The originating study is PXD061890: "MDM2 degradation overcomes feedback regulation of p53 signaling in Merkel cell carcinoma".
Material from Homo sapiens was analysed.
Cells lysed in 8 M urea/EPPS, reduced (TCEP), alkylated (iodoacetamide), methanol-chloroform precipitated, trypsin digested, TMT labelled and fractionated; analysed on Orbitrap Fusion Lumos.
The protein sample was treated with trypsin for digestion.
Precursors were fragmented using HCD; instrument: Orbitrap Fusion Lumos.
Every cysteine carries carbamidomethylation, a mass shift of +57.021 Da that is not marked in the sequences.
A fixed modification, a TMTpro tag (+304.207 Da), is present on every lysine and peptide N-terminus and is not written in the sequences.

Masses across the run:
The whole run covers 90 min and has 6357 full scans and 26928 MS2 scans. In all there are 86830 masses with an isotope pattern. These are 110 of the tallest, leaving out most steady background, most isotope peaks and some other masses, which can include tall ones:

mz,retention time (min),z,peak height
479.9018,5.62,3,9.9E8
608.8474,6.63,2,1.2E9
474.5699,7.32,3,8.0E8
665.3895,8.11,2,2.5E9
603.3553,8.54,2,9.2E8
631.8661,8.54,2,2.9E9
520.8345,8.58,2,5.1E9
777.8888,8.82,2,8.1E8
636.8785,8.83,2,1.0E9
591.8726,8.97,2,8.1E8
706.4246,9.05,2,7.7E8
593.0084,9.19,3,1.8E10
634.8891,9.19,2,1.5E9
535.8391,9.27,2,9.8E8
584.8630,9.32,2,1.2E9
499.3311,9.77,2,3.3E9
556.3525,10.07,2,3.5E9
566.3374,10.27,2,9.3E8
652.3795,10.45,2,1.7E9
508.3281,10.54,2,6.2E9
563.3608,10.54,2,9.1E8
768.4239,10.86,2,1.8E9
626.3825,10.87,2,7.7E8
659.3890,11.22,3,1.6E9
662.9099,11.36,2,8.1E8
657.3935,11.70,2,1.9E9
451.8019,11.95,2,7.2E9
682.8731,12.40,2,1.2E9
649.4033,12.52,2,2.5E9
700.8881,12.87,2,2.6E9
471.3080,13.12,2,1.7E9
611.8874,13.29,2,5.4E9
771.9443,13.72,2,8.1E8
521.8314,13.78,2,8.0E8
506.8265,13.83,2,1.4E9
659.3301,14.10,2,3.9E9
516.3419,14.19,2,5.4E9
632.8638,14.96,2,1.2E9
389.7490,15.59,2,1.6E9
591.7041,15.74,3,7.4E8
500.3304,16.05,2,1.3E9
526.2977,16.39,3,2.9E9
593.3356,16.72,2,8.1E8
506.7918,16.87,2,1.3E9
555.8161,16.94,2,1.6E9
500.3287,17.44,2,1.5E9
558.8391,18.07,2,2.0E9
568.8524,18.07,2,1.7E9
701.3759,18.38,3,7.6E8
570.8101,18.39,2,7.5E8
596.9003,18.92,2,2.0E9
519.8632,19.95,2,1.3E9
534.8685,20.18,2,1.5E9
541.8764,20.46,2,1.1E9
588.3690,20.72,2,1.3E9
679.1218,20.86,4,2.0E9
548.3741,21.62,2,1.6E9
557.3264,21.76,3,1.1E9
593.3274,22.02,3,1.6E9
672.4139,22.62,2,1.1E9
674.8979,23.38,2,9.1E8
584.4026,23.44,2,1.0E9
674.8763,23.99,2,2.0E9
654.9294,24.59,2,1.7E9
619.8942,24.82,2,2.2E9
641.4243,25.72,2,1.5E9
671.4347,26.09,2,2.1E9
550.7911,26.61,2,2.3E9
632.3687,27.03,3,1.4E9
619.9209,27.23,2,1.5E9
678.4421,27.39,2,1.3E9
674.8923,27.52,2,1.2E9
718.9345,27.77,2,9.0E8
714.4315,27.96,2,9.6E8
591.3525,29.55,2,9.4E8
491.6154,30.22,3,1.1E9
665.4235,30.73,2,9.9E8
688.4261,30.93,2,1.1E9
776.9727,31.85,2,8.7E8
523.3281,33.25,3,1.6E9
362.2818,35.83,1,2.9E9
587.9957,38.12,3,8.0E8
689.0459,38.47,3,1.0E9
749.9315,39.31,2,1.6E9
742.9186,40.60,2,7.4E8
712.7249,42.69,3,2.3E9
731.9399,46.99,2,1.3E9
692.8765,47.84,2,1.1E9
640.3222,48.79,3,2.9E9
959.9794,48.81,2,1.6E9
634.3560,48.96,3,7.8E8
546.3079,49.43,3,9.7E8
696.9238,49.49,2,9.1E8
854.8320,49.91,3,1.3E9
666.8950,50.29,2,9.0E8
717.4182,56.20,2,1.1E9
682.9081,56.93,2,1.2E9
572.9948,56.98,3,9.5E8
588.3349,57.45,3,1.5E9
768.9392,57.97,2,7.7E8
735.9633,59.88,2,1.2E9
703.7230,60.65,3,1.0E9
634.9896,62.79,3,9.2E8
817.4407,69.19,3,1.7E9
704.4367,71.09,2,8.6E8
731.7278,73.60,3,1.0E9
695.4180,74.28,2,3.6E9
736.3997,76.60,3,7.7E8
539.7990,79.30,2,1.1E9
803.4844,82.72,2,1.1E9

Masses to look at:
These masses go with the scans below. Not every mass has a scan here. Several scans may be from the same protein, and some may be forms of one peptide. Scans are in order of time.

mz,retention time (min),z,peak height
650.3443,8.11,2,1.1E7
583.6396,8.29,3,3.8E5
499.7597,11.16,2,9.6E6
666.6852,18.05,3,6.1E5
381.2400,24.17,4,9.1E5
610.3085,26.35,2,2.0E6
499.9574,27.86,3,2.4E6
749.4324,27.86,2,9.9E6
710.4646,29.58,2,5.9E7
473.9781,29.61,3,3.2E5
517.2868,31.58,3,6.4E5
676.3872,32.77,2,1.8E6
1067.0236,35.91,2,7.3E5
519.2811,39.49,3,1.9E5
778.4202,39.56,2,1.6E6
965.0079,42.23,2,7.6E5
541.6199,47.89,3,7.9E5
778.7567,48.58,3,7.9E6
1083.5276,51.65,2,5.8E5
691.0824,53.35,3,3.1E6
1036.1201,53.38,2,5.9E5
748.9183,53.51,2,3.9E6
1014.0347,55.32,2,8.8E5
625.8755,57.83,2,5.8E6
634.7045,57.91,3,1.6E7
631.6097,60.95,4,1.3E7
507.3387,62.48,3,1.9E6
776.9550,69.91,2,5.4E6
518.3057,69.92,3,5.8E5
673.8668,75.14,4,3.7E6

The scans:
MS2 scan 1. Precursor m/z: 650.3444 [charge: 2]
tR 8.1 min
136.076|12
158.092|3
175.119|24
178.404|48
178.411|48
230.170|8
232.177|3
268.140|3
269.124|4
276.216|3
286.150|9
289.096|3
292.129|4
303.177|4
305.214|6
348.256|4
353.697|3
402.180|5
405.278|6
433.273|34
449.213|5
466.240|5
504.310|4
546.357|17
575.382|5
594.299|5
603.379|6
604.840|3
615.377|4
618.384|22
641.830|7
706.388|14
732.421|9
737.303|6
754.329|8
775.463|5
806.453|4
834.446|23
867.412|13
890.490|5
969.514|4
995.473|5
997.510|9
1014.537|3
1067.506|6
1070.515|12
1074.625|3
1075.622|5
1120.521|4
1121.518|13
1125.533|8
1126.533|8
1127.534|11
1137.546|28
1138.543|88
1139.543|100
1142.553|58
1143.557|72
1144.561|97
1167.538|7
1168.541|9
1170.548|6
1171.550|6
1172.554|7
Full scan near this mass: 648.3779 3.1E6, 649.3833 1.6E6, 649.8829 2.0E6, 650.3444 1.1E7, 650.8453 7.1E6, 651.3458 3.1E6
Explained peaks: imm. Y (136.08), y1-NH3+ (158.09), y1+ (175.12), y2-NH3+ (286.15), y2+ (303.18), cleaved tag (305.21), LCQ internal (402.18), a1+ (405.28), b1+ (433.27), y3-NH3+ (449.21), y3+ (466.24), b2+ (546.36), y4+ (594.30), p-NH3++ (641.83), b3+ (706.39), y5-NH3+ (737.30), y5+ (754.33), a4+ (806.45), b4+ (834.45), y6+ (867.41), a5+ (969.51), b5+ (997.51)
Potential peptides:
- QLCQYQR, probability 99%

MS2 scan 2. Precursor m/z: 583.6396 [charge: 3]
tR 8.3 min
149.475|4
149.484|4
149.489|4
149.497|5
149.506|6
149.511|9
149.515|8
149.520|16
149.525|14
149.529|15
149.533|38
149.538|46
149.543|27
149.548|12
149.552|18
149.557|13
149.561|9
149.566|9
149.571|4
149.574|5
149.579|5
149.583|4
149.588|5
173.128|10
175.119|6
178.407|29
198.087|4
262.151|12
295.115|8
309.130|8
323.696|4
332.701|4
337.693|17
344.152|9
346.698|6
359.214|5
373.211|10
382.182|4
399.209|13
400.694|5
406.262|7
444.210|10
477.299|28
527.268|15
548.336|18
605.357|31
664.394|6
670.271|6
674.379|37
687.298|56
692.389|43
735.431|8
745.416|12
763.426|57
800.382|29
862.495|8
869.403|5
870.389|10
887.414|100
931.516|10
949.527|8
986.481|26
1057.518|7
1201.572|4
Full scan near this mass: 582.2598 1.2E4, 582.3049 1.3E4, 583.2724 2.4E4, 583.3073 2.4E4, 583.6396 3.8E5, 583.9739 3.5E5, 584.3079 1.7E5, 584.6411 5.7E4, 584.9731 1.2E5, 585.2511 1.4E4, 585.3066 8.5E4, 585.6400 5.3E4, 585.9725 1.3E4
Explained peaks: y1+ (175.12), y2+ (262.15), y5++ (344.15), y3-NH3+ (382.18), y3+ (399.21), y6++ (400.69), b1+ (406.26), y7++ (444.21), b2+ (477.30), y4+ (527.27), b3+ (548.34), b4+ (605.36), a5+ (664.39), y5-NH3+ (670.27), b5-H2O+ (674.38), y5+ (687.30), b5+ (692.39), a6+ (735.43), b6-H2O+ (745.42), b6+ (763.43), y6+ (800.38), b7+ (862.50), y7-H2O+ (869.40), y7-NH3+ (870.39), y7+ (887.41), b8-H2O+ (931.52), b8+ (949.53), y8+ (986.48), y9+ (1057.52), y11+ (1201.57)
Potential peptides:
- TAAGSAVSICQHSR, probability 99%

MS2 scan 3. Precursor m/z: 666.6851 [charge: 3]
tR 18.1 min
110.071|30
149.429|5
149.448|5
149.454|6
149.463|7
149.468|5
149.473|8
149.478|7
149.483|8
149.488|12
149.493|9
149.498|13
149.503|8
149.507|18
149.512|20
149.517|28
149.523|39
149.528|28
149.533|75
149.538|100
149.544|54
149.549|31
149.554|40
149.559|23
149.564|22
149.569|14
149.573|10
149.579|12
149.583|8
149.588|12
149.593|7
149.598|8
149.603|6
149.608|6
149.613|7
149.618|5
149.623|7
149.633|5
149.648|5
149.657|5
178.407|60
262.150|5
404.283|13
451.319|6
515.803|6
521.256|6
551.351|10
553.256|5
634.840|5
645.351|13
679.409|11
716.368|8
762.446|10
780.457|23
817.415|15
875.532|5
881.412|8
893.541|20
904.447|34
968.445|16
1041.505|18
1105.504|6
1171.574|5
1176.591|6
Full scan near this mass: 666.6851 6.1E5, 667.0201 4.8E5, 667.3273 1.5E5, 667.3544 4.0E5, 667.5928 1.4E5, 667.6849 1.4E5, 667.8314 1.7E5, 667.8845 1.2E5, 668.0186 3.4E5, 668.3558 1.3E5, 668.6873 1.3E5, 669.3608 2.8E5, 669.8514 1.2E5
Explained peaks: imm. H (110.07), b1+ (404.28), b6++ (515.80), y10-CH4SO++ (521.26), b2+ (551.35), y10++ (553.26), p-CH4SO+++ (645.35), b3+ (679.41), y7-CH4SO+ (716.37), b4-H2O+ (762.45), b4+ (780.46), y8-CH4SO+ (817.42), b5-H2O+ (875.53), y8+ (881.41), b5+ (893.54), y9-CH4SO+ (904.45), y9+ (968.45), y10-CH4SO+ (1041.51), y10+ (1105.50)
Potential peptides:
- VFQTLHSTGQSSM(ox)VR, probability 99%

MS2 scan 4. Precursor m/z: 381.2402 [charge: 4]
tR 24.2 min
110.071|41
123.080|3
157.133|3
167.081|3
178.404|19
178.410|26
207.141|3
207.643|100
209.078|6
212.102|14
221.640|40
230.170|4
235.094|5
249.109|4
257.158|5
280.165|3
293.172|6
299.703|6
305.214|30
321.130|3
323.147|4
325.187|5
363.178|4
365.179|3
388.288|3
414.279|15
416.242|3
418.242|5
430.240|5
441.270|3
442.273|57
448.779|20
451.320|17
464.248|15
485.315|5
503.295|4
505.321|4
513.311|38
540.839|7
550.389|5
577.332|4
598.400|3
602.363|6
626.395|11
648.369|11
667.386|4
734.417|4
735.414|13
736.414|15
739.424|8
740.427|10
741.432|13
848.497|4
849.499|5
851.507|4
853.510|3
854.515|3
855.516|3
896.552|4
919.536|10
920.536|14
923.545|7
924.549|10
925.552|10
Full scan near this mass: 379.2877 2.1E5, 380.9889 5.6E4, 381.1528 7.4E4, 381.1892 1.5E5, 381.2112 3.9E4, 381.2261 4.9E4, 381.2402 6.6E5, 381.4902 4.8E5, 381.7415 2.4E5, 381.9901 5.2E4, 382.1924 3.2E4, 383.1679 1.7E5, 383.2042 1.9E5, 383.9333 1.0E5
Explained peaks: imm. H (110.07), b1++ (221.64), cleaved tag (305.21), a1+ (414.28), b1+ (442.27), y5++ (448.78), y1+ (451.32), y7++ (540.84), a3+ (598.40), b3+ (626.40), y5+ (896.55)
Potential peptides:
- HLAAFINK, probability 65%

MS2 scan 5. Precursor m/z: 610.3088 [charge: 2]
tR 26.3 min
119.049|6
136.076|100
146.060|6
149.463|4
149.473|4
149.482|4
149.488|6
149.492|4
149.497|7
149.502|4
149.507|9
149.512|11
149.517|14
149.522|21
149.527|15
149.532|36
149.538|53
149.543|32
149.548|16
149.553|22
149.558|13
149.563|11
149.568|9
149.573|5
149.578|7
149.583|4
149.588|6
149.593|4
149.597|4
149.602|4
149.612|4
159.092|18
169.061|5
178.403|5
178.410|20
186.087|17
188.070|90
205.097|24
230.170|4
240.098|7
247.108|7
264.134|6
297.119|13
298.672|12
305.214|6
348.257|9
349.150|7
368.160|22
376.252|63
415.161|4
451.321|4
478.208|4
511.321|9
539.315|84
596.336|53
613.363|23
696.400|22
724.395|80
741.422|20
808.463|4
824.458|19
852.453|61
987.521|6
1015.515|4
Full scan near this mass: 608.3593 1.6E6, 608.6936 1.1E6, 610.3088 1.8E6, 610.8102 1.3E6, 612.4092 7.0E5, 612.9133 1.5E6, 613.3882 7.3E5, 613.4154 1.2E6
Explained peaks: imm. Y (136.08), imm. W (159.09), GQ internal (186.09), y1+ (205.10), cleaved tag (305.21), a1+ (348.26), YGQ internal (349.15), y2+ (368.16), b1+ (376.25), y3-H2O+ (478.21), a2+ (511.32), b2+ (539.32), b3+ (596.34), a4+ (696.40), b4+ (724.40), a5+ (824.46), b5+ (852.45), a6+ (987.52), b6+ (1015.52)
Potential peptides:
- AYGQQYW, probability 99%

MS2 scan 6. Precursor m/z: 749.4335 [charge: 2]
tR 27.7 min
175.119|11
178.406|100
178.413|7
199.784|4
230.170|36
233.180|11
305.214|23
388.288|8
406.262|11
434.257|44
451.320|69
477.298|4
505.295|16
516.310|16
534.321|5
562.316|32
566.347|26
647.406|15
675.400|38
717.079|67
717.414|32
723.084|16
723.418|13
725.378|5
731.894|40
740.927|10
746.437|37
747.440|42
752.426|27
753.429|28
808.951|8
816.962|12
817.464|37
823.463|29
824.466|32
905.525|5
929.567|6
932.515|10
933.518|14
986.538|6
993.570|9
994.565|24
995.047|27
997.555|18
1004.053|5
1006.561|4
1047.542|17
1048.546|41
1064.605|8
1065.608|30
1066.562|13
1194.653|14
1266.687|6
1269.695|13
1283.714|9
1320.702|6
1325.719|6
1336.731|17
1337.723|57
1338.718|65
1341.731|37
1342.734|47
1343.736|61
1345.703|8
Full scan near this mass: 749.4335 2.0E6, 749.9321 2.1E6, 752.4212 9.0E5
Explained peaks: cleaved tag (305.21), a1+ (406.26), b1+ (434.26), y1+ (451.32), a2+ (477.30), b2+ (505.30), a3+ (534.32), b3+ (562.32), y2+ (566.35), a4+ (647.41), b4+ (675.40), b5+ (746.44), y3+ (752.43), y4+ (823.46), b6+ (932.52), y6+ (993.57), b7+ (1047.54), y7+ (1064.61)
Potential peptides:
- EAGIAWDK, probability 99%

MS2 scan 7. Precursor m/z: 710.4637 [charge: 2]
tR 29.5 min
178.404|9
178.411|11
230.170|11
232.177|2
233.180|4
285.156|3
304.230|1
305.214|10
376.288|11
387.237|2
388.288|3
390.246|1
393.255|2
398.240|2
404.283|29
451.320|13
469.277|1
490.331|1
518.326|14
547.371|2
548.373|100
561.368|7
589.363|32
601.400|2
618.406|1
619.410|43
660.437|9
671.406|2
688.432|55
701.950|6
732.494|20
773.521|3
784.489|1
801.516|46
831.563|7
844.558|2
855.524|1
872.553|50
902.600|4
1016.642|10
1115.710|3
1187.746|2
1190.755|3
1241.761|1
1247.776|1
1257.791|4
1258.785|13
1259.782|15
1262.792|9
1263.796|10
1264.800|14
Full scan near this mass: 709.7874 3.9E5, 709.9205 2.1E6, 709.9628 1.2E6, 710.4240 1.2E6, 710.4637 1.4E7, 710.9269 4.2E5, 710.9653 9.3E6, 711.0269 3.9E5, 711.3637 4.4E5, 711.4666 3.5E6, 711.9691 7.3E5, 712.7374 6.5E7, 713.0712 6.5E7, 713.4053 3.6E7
Explained peaks: NAV internal (285.16), cleaved tag (305.21), a1+ (376.29), NAVI internal (398.24), b1+ (404.28), y1+ (451.32), a2+ (490.33), b2+ (518.33), y2+ (548.37), a3+ (561.37), b3+ (589.36), y3-H2O+ (601.40), y3+ (619.41), a4+ (660.44), b4-NH3+ (671.41), b4+ (688.43), p-NH3++ (701.95), y4+ (732.49), a5+ (773.52), b5-NH3+ (784.49), b5+ (801.52), y5+ (831.56), a6+ (844.56), b6-NH3+ (855.52), b6+ (872.55), y6+ (902.60), y7+ (1016.64)
Potential peptides:
- VNAVIAPK, probability 99%

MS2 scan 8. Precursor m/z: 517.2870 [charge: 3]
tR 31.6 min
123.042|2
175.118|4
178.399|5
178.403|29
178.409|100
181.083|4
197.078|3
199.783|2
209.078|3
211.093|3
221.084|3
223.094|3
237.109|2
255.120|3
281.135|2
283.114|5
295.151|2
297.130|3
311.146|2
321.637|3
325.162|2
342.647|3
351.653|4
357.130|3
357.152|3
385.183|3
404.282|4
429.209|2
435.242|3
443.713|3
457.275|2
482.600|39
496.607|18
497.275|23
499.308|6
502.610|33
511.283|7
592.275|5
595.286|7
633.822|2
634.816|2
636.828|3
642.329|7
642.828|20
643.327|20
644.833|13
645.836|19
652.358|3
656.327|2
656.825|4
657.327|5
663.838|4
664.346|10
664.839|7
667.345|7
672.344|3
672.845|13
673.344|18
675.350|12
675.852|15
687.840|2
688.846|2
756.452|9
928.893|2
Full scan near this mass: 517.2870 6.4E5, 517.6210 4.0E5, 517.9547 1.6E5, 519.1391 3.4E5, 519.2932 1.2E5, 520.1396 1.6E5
Explained peaks: nothing assigned
Potential peptides: no peptide assigned

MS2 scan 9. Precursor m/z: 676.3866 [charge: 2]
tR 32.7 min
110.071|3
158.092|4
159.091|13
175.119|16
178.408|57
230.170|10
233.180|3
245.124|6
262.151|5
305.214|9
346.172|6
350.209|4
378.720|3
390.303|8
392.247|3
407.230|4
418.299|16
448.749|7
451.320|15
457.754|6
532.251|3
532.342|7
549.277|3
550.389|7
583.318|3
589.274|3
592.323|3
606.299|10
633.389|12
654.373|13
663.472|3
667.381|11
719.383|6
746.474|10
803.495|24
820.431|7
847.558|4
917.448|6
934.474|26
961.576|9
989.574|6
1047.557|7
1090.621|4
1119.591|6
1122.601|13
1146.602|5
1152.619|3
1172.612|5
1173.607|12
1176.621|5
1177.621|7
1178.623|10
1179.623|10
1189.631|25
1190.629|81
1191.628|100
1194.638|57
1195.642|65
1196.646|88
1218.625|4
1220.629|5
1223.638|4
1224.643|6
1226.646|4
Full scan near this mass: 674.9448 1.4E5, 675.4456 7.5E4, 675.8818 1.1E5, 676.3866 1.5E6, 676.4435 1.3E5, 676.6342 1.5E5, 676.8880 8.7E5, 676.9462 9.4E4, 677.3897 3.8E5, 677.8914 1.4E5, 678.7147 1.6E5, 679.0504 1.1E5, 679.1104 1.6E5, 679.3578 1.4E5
Explained peaks: y1-NH3+ (158.09), imm. W (159.09), y1+ (175.12), y2-NH3+ (245.12), y2+ (262.15), cleaved tag (305.21), y3-NH3+ (346.17), a1+ (390.30), b1+ (418.30), y4-NH3+ (532.25), b2+ (532.34), y4+ (549.28), y5-NH3+ (589.27), y5+ (606.30), b3+ (633.39), p-H2O++ (667.38), y6+ (719.38), b4+ (746.47), b5+ (803.50), y7+ (820.43), y8-NH3+ (917.45), y8+ (934.47), a6+ (961.58), b6+ (989.57), b7+ (1090.62)
Potential peptides:
- INTLGWTSR, probability 99%

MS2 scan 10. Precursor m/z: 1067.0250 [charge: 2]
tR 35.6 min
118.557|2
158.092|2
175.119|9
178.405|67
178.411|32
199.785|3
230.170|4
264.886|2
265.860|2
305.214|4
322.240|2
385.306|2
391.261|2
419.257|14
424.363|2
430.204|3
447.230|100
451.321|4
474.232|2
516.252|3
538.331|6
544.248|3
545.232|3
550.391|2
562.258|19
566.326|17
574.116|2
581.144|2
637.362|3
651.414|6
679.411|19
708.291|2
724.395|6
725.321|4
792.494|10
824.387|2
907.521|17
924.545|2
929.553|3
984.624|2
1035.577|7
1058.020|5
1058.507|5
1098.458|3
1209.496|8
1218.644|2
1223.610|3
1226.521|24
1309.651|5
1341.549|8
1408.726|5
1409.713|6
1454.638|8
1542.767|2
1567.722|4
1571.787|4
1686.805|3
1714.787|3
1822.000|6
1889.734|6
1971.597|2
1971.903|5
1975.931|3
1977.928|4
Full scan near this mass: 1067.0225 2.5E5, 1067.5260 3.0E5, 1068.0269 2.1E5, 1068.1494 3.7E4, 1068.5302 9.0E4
Explained peaks: y1-NH3+ (158.09), y1+ (175.12), cleaved tag (305.21), a1+ (391.26), b1+ (419.26), y4-NH3+ (430.20), y4+ (447.23), a2+ (538.33), y5-H2O+ (544.25), y5-NH3+ (545.23), y5+ (562.26), b2+ (566.33), a3+ (651.41), b3+ (679.41), y6-NH3+ (708.29), y6+ (725.32), b4+ (792.49), y7+ (824.39), b5+ (907.52), b6+ (1035.58), p-H2O++ (1058.02), p-NH3++ (1058.51), y9+ (1098.46), y10-NH3+ (1209.50), y10+ (1226.52), b8+ (1309.65), y11+ (1341.55), b9+ (1408.73), y12+ (1454.64), y13+ (1567.72), b10+ (1571.79), b11+ (1686.81), y14+ (1714.79)
Potential peptides:
- NFILDQCNVYN(deam)SGQR, probability 99%

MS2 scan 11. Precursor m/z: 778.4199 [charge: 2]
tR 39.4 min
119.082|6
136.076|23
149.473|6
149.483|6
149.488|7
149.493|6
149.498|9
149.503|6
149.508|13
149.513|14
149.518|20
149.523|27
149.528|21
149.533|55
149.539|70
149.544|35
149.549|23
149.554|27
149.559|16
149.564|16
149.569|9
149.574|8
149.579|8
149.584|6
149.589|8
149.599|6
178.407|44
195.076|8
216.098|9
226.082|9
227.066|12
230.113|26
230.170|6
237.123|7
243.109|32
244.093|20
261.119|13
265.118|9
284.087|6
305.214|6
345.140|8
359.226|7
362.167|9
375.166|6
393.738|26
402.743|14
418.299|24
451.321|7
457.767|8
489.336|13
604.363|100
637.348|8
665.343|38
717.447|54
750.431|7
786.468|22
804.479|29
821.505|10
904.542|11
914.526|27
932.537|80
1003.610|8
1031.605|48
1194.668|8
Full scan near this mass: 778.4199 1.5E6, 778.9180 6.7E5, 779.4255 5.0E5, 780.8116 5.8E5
Explained peaks: imm. Y (136.08), y2-H2O+ (243.11), y2-NH3+ (244.09), y2+ (261.12), cleaved tag (305.21), y3-NH3+ (345.14), y3+ (362.17), b1+ (418.30), b2+ (489.34), b3+ (604.36), b4+ (717.45), b5-H2O+ (786.47), b5+ (804.48), a6+ (904.54), b6-H2O+ (914.53), b6+ (932.54), a7+ (1003.61), b7+ (1031.61), b8+ (1194.67)
Potential peptides:
- IADISQVYTQN, probability 99%

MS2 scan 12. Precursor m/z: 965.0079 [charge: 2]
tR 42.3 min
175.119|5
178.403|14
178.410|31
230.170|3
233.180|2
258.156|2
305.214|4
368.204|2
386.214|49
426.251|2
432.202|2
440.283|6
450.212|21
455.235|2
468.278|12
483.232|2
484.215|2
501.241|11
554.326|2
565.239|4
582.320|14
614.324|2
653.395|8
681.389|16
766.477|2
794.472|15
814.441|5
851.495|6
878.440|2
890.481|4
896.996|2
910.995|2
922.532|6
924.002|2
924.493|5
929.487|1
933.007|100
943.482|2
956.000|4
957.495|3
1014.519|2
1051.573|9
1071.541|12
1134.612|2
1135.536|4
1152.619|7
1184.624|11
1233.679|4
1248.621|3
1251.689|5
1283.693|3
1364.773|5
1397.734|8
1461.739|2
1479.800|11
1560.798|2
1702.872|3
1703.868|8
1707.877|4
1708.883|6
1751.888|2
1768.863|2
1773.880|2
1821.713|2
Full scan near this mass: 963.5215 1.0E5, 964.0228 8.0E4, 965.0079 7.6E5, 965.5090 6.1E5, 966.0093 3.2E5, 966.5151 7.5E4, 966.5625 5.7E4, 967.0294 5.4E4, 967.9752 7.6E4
Explained peaks: y1+ (175.12), y2-CH4SO+ (258.16), cleaved tag (305.21), y3-CH4SO+ (386.21), y3-H2O+ (432.20), a1+ (440.28), y3+ (450.21), b1+ (468.28), y4-CH4SO+ (501.24), a2+ (554.33), y4+ (565.24), b2+ (582.32), y5-CH4SO+ (614.32), a3+ (653.40), b3+ (681.39), a4+ (766.48), b4+ (794.47), y7-CH4SO+ (814.44), b5+ (851.50), y7+ (878.44), b6+ (922.53), p-CH4SO++ (933.01), y8-CH4SO+ (943.48), p-H2O++ (956.00), y9-CH4SO+ (1014.52), b7+ (1051.57), y10-CH4SO+ (1071.54), b8-H2O+ (1134.61), y10+ (1135.54), b8+ (1152.62), y11-CH4SO+ (1184.62), b9-H2O+ (1233.68), y11+ (1248.62), b9+ (1251.69), y12-CH4SO+ (1283.69), b10+ (1364.77), y13-CH4SO+ (1397.73), y13+ (1461.74), b11+ (1479.80)
Potential peptides:
- YNVLGAETVLN(deam)QM(ox)R, probability 99%

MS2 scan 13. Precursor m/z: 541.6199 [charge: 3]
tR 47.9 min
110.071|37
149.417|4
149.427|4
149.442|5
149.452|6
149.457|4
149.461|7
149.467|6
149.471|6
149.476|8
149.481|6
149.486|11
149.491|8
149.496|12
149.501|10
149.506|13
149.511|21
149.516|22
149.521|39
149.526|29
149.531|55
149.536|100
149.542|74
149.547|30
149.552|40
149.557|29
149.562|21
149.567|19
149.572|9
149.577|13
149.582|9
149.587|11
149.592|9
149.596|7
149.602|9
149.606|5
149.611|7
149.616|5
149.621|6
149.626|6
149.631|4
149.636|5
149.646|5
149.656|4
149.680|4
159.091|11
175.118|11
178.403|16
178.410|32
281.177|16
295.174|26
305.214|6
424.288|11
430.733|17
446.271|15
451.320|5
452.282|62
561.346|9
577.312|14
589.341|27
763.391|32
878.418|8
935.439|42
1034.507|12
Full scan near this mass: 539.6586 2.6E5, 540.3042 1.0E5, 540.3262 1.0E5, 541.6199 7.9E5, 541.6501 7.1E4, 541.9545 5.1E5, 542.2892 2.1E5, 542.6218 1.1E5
Explained peaks: imm. H (110.07), imm. W (159.09), y1+ (175.12), b2++ (295.17), cleaved tag (305.21), a1+ (424.29), b5++ (430.73), y4+ (446.27), b1+ (452.28), a2+ (561.35), y5+ (577.31), b2+ (589.34), y6+ (763.39), y7+ (878.42), y8+ (935.44), y9+ (1034.51)
Potential peptides:
- FHVGDWMGTIR, probability 99%

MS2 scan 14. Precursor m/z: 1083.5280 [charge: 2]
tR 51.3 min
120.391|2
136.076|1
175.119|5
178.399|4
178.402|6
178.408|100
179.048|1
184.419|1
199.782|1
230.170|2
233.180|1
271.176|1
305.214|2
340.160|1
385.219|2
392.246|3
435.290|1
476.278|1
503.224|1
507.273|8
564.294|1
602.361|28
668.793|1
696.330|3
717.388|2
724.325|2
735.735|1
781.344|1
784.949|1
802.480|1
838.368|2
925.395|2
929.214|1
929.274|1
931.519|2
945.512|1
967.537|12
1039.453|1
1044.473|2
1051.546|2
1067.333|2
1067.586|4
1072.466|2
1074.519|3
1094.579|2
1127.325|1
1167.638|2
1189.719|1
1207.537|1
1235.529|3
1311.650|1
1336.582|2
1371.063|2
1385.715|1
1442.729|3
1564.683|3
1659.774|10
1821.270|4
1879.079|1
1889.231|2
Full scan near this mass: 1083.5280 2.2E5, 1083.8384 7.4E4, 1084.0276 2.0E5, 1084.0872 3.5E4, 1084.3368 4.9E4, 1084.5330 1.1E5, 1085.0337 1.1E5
Explained peaks: imm. Y (136.08), y1+ (175.12), y2-NH3+ (271.18), cleaved tag (305.21), y3-NH3+ (385.22), b1+ (392.25), b2+ (507.27), b3+ (564.29), y5+ (602.36), a4+ (696.33), y6+ (717.39), b4+ (724.33), b5+ (781.34), b6+ (838.37), b7+ (925.40), y8+ (931.52), a8+ (1044.47), b8+ (1072.47), p-H2O++ (1074.52), y9+ (1094.58), a9+ (1207.54), b9+ (1235.53), y11-NH3+ (1311.65), b10+ (1336.58), y12+ (1385.72), y13+ (1442.73), b12+ (1564.68), y15+ (1659.77)
Potential peptides:
- SDGCGGSFYTLDSLNLR, probability 99%

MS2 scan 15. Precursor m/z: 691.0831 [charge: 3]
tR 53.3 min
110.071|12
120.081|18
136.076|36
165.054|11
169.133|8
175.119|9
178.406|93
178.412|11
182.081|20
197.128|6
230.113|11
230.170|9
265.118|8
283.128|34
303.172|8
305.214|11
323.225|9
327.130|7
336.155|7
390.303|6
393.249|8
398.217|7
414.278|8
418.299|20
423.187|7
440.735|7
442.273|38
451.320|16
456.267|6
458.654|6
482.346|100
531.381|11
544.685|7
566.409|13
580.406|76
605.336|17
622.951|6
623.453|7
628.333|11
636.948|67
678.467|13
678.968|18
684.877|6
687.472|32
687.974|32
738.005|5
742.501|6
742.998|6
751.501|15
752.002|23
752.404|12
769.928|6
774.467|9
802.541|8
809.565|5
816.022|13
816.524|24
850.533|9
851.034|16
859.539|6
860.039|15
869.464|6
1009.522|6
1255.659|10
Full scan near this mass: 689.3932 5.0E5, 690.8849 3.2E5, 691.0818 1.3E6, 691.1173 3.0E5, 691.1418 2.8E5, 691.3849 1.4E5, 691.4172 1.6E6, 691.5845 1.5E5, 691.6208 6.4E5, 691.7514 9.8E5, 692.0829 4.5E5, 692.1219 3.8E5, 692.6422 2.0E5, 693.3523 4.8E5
Explained peaks: imm. Y (136.08), PV-CO internal (169.13), y1+ (182.08), PV internal (197.13), TQ internal (230.11), y2-H2O+ (265.12), y2+ (283.13), cleaved tag (305.21), y3-H2O+ (336.16), a1+ (390.30), b1+ (418.30), y4-H2O+ (423.19), b3++ (482.35), b2+ (531.38), b5++ (580.41), b6++ (636.95), b7-H2O++ (678.47), b7-H2O++ isotope (678.97), b7++ (687.47), b7++ isotope (687.97), b8-H2O++ (742.50), b8-H2O++ isotope (743.00), b8++ (751.50), b8++ isotope (752.00), b9++ (816.02), b9++ isotope (816.52), b10-H2O++ (850.53), b10-H2O++ isotope (851.03), b10++ (859.54)
Potential peptides:
- IIKPVLTQESATY, probability 99%

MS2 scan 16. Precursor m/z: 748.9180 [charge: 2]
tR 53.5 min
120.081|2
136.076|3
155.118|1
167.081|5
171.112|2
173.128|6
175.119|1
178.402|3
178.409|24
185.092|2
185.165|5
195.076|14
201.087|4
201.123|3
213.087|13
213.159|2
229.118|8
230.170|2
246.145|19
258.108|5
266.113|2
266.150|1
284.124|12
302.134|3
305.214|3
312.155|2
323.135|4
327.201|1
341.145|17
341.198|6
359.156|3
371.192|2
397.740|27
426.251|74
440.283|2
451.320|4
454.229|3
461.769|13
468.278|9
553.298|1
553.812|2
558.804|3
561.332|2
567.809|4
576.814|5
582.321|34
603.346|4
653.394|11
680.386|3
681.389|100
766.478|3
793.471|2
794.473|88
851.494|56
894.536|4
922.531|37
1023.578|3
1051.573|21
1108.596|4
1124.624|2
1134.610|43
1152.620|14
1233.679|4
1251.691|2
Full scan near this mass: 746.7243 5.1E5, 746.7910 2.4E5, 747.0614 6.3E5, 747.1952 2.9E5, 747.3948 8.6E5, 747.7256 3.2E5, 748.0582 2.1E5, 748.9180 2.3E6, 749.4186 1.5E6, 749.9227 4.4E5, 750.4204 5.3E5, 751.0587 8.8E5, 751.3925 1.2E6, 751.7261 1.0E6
Compared with scan 12, the neutral mass is about 432.18 Da lighter. Shared peaks include scan 12's b2+, b3+, b4+, b5+, b6+, b7+, b8+ and b9+.
Explained peaks: imm. Y (136.08), LG internal (171.11), TV-CO internal (173.13), VL-CO internal (185.17), AE internal (201.09), TV internal (201.12), VL internal (213.16), y2-NH3+ (229.12), y2+ (246.15), GAE internal (258.11), AET-H2O internal (284.12), AET internal (302.13), cleaved tag (305.21), y3-H2O+ (327.20), GAET internal (359.16), LGAE internal (371.19), a1+ (440.28), b1+ (468.28), b2+ (582.32), a3+ (653.39), b3+ (681.39), a4+ (766.48), b4+ (794.47), b5+ (851.49), a6+ (894.54), b6+ (922.53), a7+ (1023.58), b7+ (1051.57), a8+ (1124.62), b8-H2O+ (1134.61), b8+ (1152.62), b9-H2O+ (1233.68), b9+ (1251.69)
Potential peptides:
- YNVLGAETVLN, probability 99%

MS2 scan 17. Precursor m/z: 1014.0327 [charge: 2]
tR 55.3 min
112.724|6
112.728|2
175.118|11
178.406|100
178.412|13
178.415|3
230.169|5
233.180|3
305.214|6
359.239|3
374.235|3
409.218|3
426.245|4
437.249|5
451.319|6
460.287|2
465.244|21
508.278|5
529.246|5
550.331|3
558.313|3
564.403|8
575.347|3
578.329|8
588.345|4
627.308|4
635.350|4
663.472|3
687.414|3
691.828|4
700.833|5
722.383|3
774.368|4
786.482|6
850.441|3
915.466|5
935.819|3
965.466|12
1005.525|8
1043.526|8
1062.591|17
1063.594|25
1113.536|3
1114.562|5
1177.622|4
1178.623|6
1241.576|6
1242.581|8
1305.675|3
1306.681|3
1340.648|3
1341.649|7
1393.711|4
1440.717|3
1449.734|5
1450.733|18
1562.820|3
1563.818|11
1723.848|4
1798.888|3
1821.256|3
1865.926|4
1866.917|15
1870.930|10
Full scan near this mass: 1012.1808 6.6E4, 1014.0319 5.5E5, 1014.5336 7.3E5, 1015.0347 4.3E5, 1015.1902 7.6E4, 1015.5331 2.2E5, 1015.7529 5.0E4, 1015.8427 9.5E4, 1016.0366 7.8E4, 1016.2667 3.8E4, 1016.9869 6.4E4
Explained peaks: y1+ (175.12), cleaved tag (305.21), y3+ (359.24), a1+ (437.25), y4+ (460.29), b1+ (465.24), a2+ (550.33), b2+ (578.33), y5+ (588.35), b3+ (635.35), y6+ (687.41), b4+ (722.38), y7+ (786.48), b5+ (850.44), b6+ (965.47), p-NH3++ (1005.53), y9+ (1062.59), y10+ (1177.62), b8+ (1241.58), b8+ isotope (1242.58), y11+ (1305.68), y11+ isotope (1306.68), b9+ (1340.65), y13+ (1449.73), y14+ (1562.82)
Potential peptides:
- CLGSQDFEVVQTALR, probability 99%

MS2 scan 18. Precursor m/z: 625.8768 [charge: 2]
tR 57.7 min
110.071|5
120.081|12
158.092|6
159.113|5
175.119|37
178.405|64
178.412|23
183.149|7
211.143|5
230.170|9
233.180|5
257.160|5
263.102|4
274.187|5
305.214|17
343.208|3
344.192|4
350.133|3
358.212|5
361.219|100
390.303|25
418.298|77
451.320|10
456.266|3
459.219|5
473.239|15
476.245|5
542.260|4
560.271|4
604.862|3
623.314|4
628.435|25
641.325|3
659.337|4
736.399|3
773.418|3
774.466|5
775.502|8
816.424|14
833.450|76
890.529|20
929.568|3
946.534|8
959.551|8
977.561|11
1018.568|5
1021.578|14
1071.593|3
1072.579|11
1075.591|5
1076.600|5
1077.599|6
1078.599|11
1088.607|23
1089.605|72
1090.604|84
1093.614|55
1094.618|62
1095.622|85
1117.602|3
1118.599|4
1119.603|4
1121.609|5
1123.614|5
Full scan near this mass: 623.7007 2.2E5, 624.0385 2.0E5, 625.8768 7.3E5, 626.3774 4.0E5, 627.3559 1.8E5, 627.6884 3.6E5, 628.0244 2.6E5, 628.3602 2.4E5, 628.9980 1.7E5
Explained peaks: imm. F (120.08), y1-NH3+ (158.09), y1+ (175.12), PL-CO internal (183.15), PL internal (211.14), y2-NH3+ (257.16), FD internal (263.10), y2+ (274.19), cleaved tag (305.21), y3-H2O+ (343.21), y3-NH3+ (344.19), FDS internal (350.13), PLF internal (358.21), y3+ (361.22), a1+ (390.30), b1+ (418.30), y4-NH3+ (459.22), PLFD internal (473.24), y4+ (476.25), PLFDS internal (560.27), y5+ (623.31), b3+ (628.44), PLFDSV internal (659.34), y6+ (736.40), b4+ (775.50), y7-NH3+ (816.42), y7+ (833.45), b5+ (890.53), b6-H2O+ (959.55), b6+ (977.56)
Potential peptides:
- LPLFDSVR, probability 99%

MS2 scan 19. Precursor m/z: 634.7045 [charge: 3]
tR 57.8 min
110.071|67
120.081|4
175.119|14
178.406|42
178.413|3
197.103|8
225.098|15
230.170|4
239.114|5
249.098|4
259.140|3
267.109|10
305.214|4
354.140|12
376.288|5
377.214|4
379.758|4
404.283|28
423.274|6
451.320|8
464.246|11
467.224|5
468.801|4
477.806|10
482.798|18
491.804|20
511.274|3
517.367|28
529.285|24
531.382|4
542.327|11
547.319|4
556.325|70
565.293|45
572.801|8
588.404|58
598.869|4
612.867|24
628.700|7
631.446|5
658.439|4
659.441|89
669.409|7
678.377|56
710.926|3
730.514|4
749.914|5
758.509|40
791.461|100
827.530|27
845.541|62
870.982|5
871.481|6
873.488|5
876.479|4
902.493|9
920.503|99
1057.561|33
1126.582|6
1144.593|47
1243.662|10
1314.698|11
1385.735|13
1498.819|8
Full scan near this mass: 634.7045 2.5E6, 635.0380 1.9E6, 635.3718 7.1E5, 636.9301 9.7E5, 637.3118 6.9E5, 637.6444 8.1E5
Explained peaks: imm. H (110.07), y1+ (175.12), SH-CO internal (197.10), SH internal (225.10), HE-CO internal (239.11), HE-H2O internal (249.10), y2-NH3+ (259.14), HE internal (267.11), cleaved tag (305.21), SHE internal (354.14), a1+ (376.29), y3+ (377.21), b1+ (404.28), y4+ (464.25), SHEL internal (467.22), b7-H2O++ (482.80), b7++ (491.80), b2+ (517.37), y9++ (529.29), b8-H2O++ (547.32), b8++ (556.33), y5+ (565.29), y10++ (572.80), b3+ (588.40), b9++ (612.87), p-H2O+++ (628.70), a4+ (631.45), b4+ (659.44), b10++ (669.41), y6+ (678.38), b11-H2O++ (710.93), a5+ (730.51), y14++ (749.91), b5+ (758.51), y7+ (791.46), b6-H2O+ (827.53), b6+ (845.54), y8-H2O+ (902.49), y8+ (920.50), y9+ (1057.56), y10-H2O+ (1126.58), y10+ (1144.59), y11+ (1243.66), y12+ (1314.70), y13+ (1385.74), y14+ (1498.82)
Potential peptides:
- VIAAVSHELITSTTR, probability 99%

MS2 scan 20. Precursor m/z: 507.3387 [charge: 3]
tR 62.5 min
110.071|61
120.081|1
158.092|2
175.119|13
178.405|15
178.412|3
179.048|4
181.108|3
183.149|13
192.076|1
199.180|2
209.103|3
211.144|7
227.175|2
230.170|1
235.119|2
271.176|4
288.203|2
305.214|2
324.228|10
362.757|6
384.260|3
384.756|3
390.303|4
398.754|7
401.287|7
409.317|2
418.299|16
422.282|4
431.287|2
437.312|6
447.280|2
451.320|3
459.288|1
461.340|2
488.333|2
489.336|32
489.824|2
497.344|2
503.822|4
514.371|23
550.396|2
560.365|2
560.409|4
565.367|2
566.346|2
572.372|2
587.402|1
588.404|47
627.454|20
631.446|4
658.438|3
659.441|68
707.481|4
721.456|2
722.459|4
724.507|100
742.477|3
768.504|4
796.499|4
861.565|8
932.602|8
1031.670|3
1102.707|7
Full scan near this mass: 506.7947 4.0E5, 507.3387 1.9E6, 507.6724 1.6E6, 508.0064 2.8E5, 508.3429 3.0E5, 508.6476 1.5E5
Explained peaks: imm. H (110.07), y1-NH3+ (158.09), y1+ (175.12), AH-CO internal (181.11), PL-CO internal (183.15), LL-CO internal (199.18), AH internal (209.10), PL internal (211.14), LL internal (227.18), HP internal (235.12), y2-NH3+ (271.18), y2+ (288.20), cleaved tag (305.21), PLL internal (324.23), y6++ (362.76), y3-NH3+ (384.26), a1+ (390.30), b5++ (398.75), y3+ (401.29), b1+ (418.30), y7++ (431.29), PLLL internal (437.31), b6++ (447.28), a2+ (461.34), b2+ (489.34), y4-NH3+ (497.34), b7++ (503.82), y4+ (514.37), PLLLL internal (550.40), b8++ (560.37), a3+ (560.41), b3+ (588.40), y5+ (627.45), a4+ (631.45), b4+ (659.44), y6-NH3+ (707.48), y6+ (724.51), a5+ (768.50), b5+ (796.50), y7+ (861.57), y8+ (932.60), y9+ (1031.67), y10+ (1102.71)
Potential peptides:
- LAVAHPLLLLR, probability 99%

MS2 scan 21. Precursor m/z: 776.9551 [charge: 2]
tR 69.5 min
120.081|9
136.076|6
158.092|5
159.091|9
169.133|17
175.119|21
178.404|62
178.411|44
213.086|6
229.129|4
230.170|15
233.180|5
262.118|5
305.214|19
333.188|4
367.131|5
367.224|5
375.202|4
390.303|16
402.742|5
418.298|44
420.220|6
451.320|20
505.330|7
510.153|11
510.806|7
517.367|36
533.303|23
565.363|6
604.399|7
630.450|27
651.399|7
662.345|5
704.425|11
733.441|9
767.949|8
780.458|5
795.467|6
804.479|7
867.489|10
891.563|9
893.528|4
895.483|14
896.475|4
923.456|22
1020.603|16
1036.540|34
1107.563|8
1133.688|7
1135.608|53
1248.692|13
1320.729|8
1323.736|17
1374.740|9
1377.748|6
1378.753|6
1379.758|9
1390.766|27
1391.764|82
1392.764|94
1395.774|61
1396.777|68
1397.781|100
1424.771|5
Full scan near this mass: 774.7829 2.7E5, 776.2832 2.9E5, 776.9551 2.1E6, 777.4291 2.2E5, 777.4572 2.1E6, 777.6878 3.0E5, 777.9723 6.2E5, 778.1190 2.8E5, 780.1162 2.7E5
Explained peaks: imm. F (120.08), y1-NH3+ (158.09), y1+ (175.12), y2-NH3+ (229.13), cleaved tag (305.21), y3+ (333.19), IFN internal (375.20), a1+ (390.30), b1+ (418.30), y4+ (420.22), b2+ (517.37), y5+ (533.30), b3+ (630.45), y6+ (662.35), p-H2O++ (767.95), b5+ (891.56), y8+ (923.46), b6+ (1020.60), y9+ (1036.54), b7+ (1133.69), y10+ (1135.61)
Potential peptides:
- LVIFNELSSAR, probability 99%

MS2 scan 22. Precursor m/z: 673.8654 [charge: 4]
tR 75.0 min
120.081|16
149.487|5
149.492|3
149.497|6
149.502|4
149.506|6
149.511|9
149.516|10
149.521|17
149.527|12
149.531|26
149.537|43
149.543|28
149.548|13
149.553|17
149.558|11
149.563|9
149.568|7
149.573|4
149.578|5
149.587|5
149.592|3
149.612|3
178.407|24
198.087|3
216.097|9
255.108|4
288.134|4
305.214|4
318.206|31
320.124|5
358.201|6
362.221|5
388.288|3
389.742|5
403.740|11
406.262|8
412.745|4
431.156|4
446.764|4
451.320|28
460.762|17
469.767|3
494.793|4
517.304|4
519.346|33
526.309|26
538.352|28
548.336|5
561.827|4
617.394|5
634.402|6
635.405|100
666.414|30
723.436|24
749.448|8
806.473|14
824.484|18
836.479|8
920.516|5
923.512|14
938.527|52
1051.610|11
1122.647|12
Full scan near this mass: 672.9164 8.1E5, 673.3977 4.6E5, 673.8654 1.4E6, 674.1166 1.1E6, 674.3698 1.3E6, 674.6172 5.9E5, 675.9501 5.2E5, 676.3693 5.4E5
Explained peaks: imm. F (120.08), TN-H2O internal (198.09), TN internal (216.10), cleaved tag (305.21), y3++ (318.21), FDG internal (320.12), b1+ (406.26), y1+ (451.32), b2+ (519.35), y2+ (538.35), y3-H2O+ (617.39), y3+ (635.41), b3+ (666.41), b4+ (723.44), y4+ (749.45), b5-H2O+ (806.47), b5+ (824.48), y5+ (836.48), b6-H2O+ (920.52), y6+ (923.51), b6+ (938.53), b7+ (1051.61), b8+ (1122.65)
Potential peptides:
- TLFGTNLASQFDGLSSNPSK, probability 99%

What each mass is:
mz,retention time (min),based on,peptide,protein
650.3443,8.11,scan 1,QLCQYQR,INTS1
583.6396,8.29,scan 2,TAAGSAVSICQHSR,HTT
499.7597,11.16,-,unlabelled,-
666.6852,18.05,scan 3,VFQTLHSTGQSSM(ox)VR,HTT
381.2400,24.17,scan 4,HLAAFINK (uncertain),"INTS1, if the peptide is right"
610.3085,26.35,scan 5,AYGQQYW,HNRNPUL2
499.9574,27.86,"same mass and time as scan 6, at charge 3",EAGIAWDK,INTS1
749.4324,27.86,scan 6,EAGIAWDK,INTS1
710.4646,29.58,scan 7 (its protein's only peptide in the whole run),VNAVIAPK,SMC5 (rests on one peptide)
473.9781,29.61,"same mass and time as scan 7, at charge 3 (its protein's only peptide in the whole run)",VNAVIAPK,SMC5 (rests on one peptide)
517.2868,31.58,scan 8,unlabelled,-
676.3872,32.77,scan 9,INTLGWTSR,HTT
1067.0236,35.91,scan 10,NFILDQCNVYN(deam)SGQR,HNRNPUL2
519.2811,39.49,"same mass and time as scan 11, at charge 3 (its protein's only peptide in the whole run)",IADISQVYTQN,PSMA6 (rests on one peptide)
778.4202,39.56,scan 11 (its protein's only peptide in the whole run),IADISQVYTQN,PSMA6 (rests on one peptide)
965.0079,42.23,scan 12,YNVLGAETVLN(deam)QM(ox)R,HNRNPUL2
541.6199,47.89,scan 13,FHVGDWMGTIR,HTT
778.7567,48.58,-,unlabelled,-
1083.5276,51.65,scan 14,SDGCGGSFYTLDSLNLR,HTT
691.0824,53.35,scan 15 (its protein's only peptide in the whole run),IIKPVLTQESATY,MCM3 (rests on one peptide)
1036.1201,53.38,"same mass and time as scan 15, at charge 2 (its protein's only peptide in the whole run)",IIKPVLTQESATY,MCM3 (rests on one peptide)
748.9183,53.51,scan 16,YNVLGAETVLN,HNRNPUL2
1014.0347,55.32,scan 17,CLGSQDFEVVQTALR,INTS1
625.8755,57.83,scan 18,LPLFDSVR,INTS1
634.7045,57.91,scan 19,VIAAVSHELITSTTR,HTT
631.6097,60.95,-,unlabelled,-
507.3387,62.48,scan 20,LAVAHPLLLLR,INTS1
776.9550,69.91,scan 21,LVIFNELSSAR,INTS1
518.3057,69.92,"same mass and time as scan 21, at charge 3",LVIFNELSSAR,INTS1
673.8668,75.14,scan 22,TLFGTNLASQFDGLSSNPSK,HTT

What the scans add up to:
- Scans 1, 6, 17, 18, 20 and 21: 6 peptides of Integrator complex subunit 1 (INTS1, Q8N201). These scans cover residues 444-454, 559-566, 1036-1043, 1438-1444, 1869-1879 and 2128-2142 of its 2190 residues. Scan 4 may belong here too.
- Scans 2, 3, 9, 13, 14, 19 and 22: 7 peptides of Huntingtin (HTT, P42858). These scans cover residues 269-282, 785-795, 1005-1019, 1318-1337, 1805-1821, 2453-2461 and 3019-3033 of its 3142 residues.
- Scans 5, 10, 12 and 16: 4 peptides of Heterogeneous nuclear ribonucleoprotein U-like protein 2 (HNRNPUL2, Q1KMD3). These scans cover residues 481-494, 532-546 and 672-678 of its 747 residues.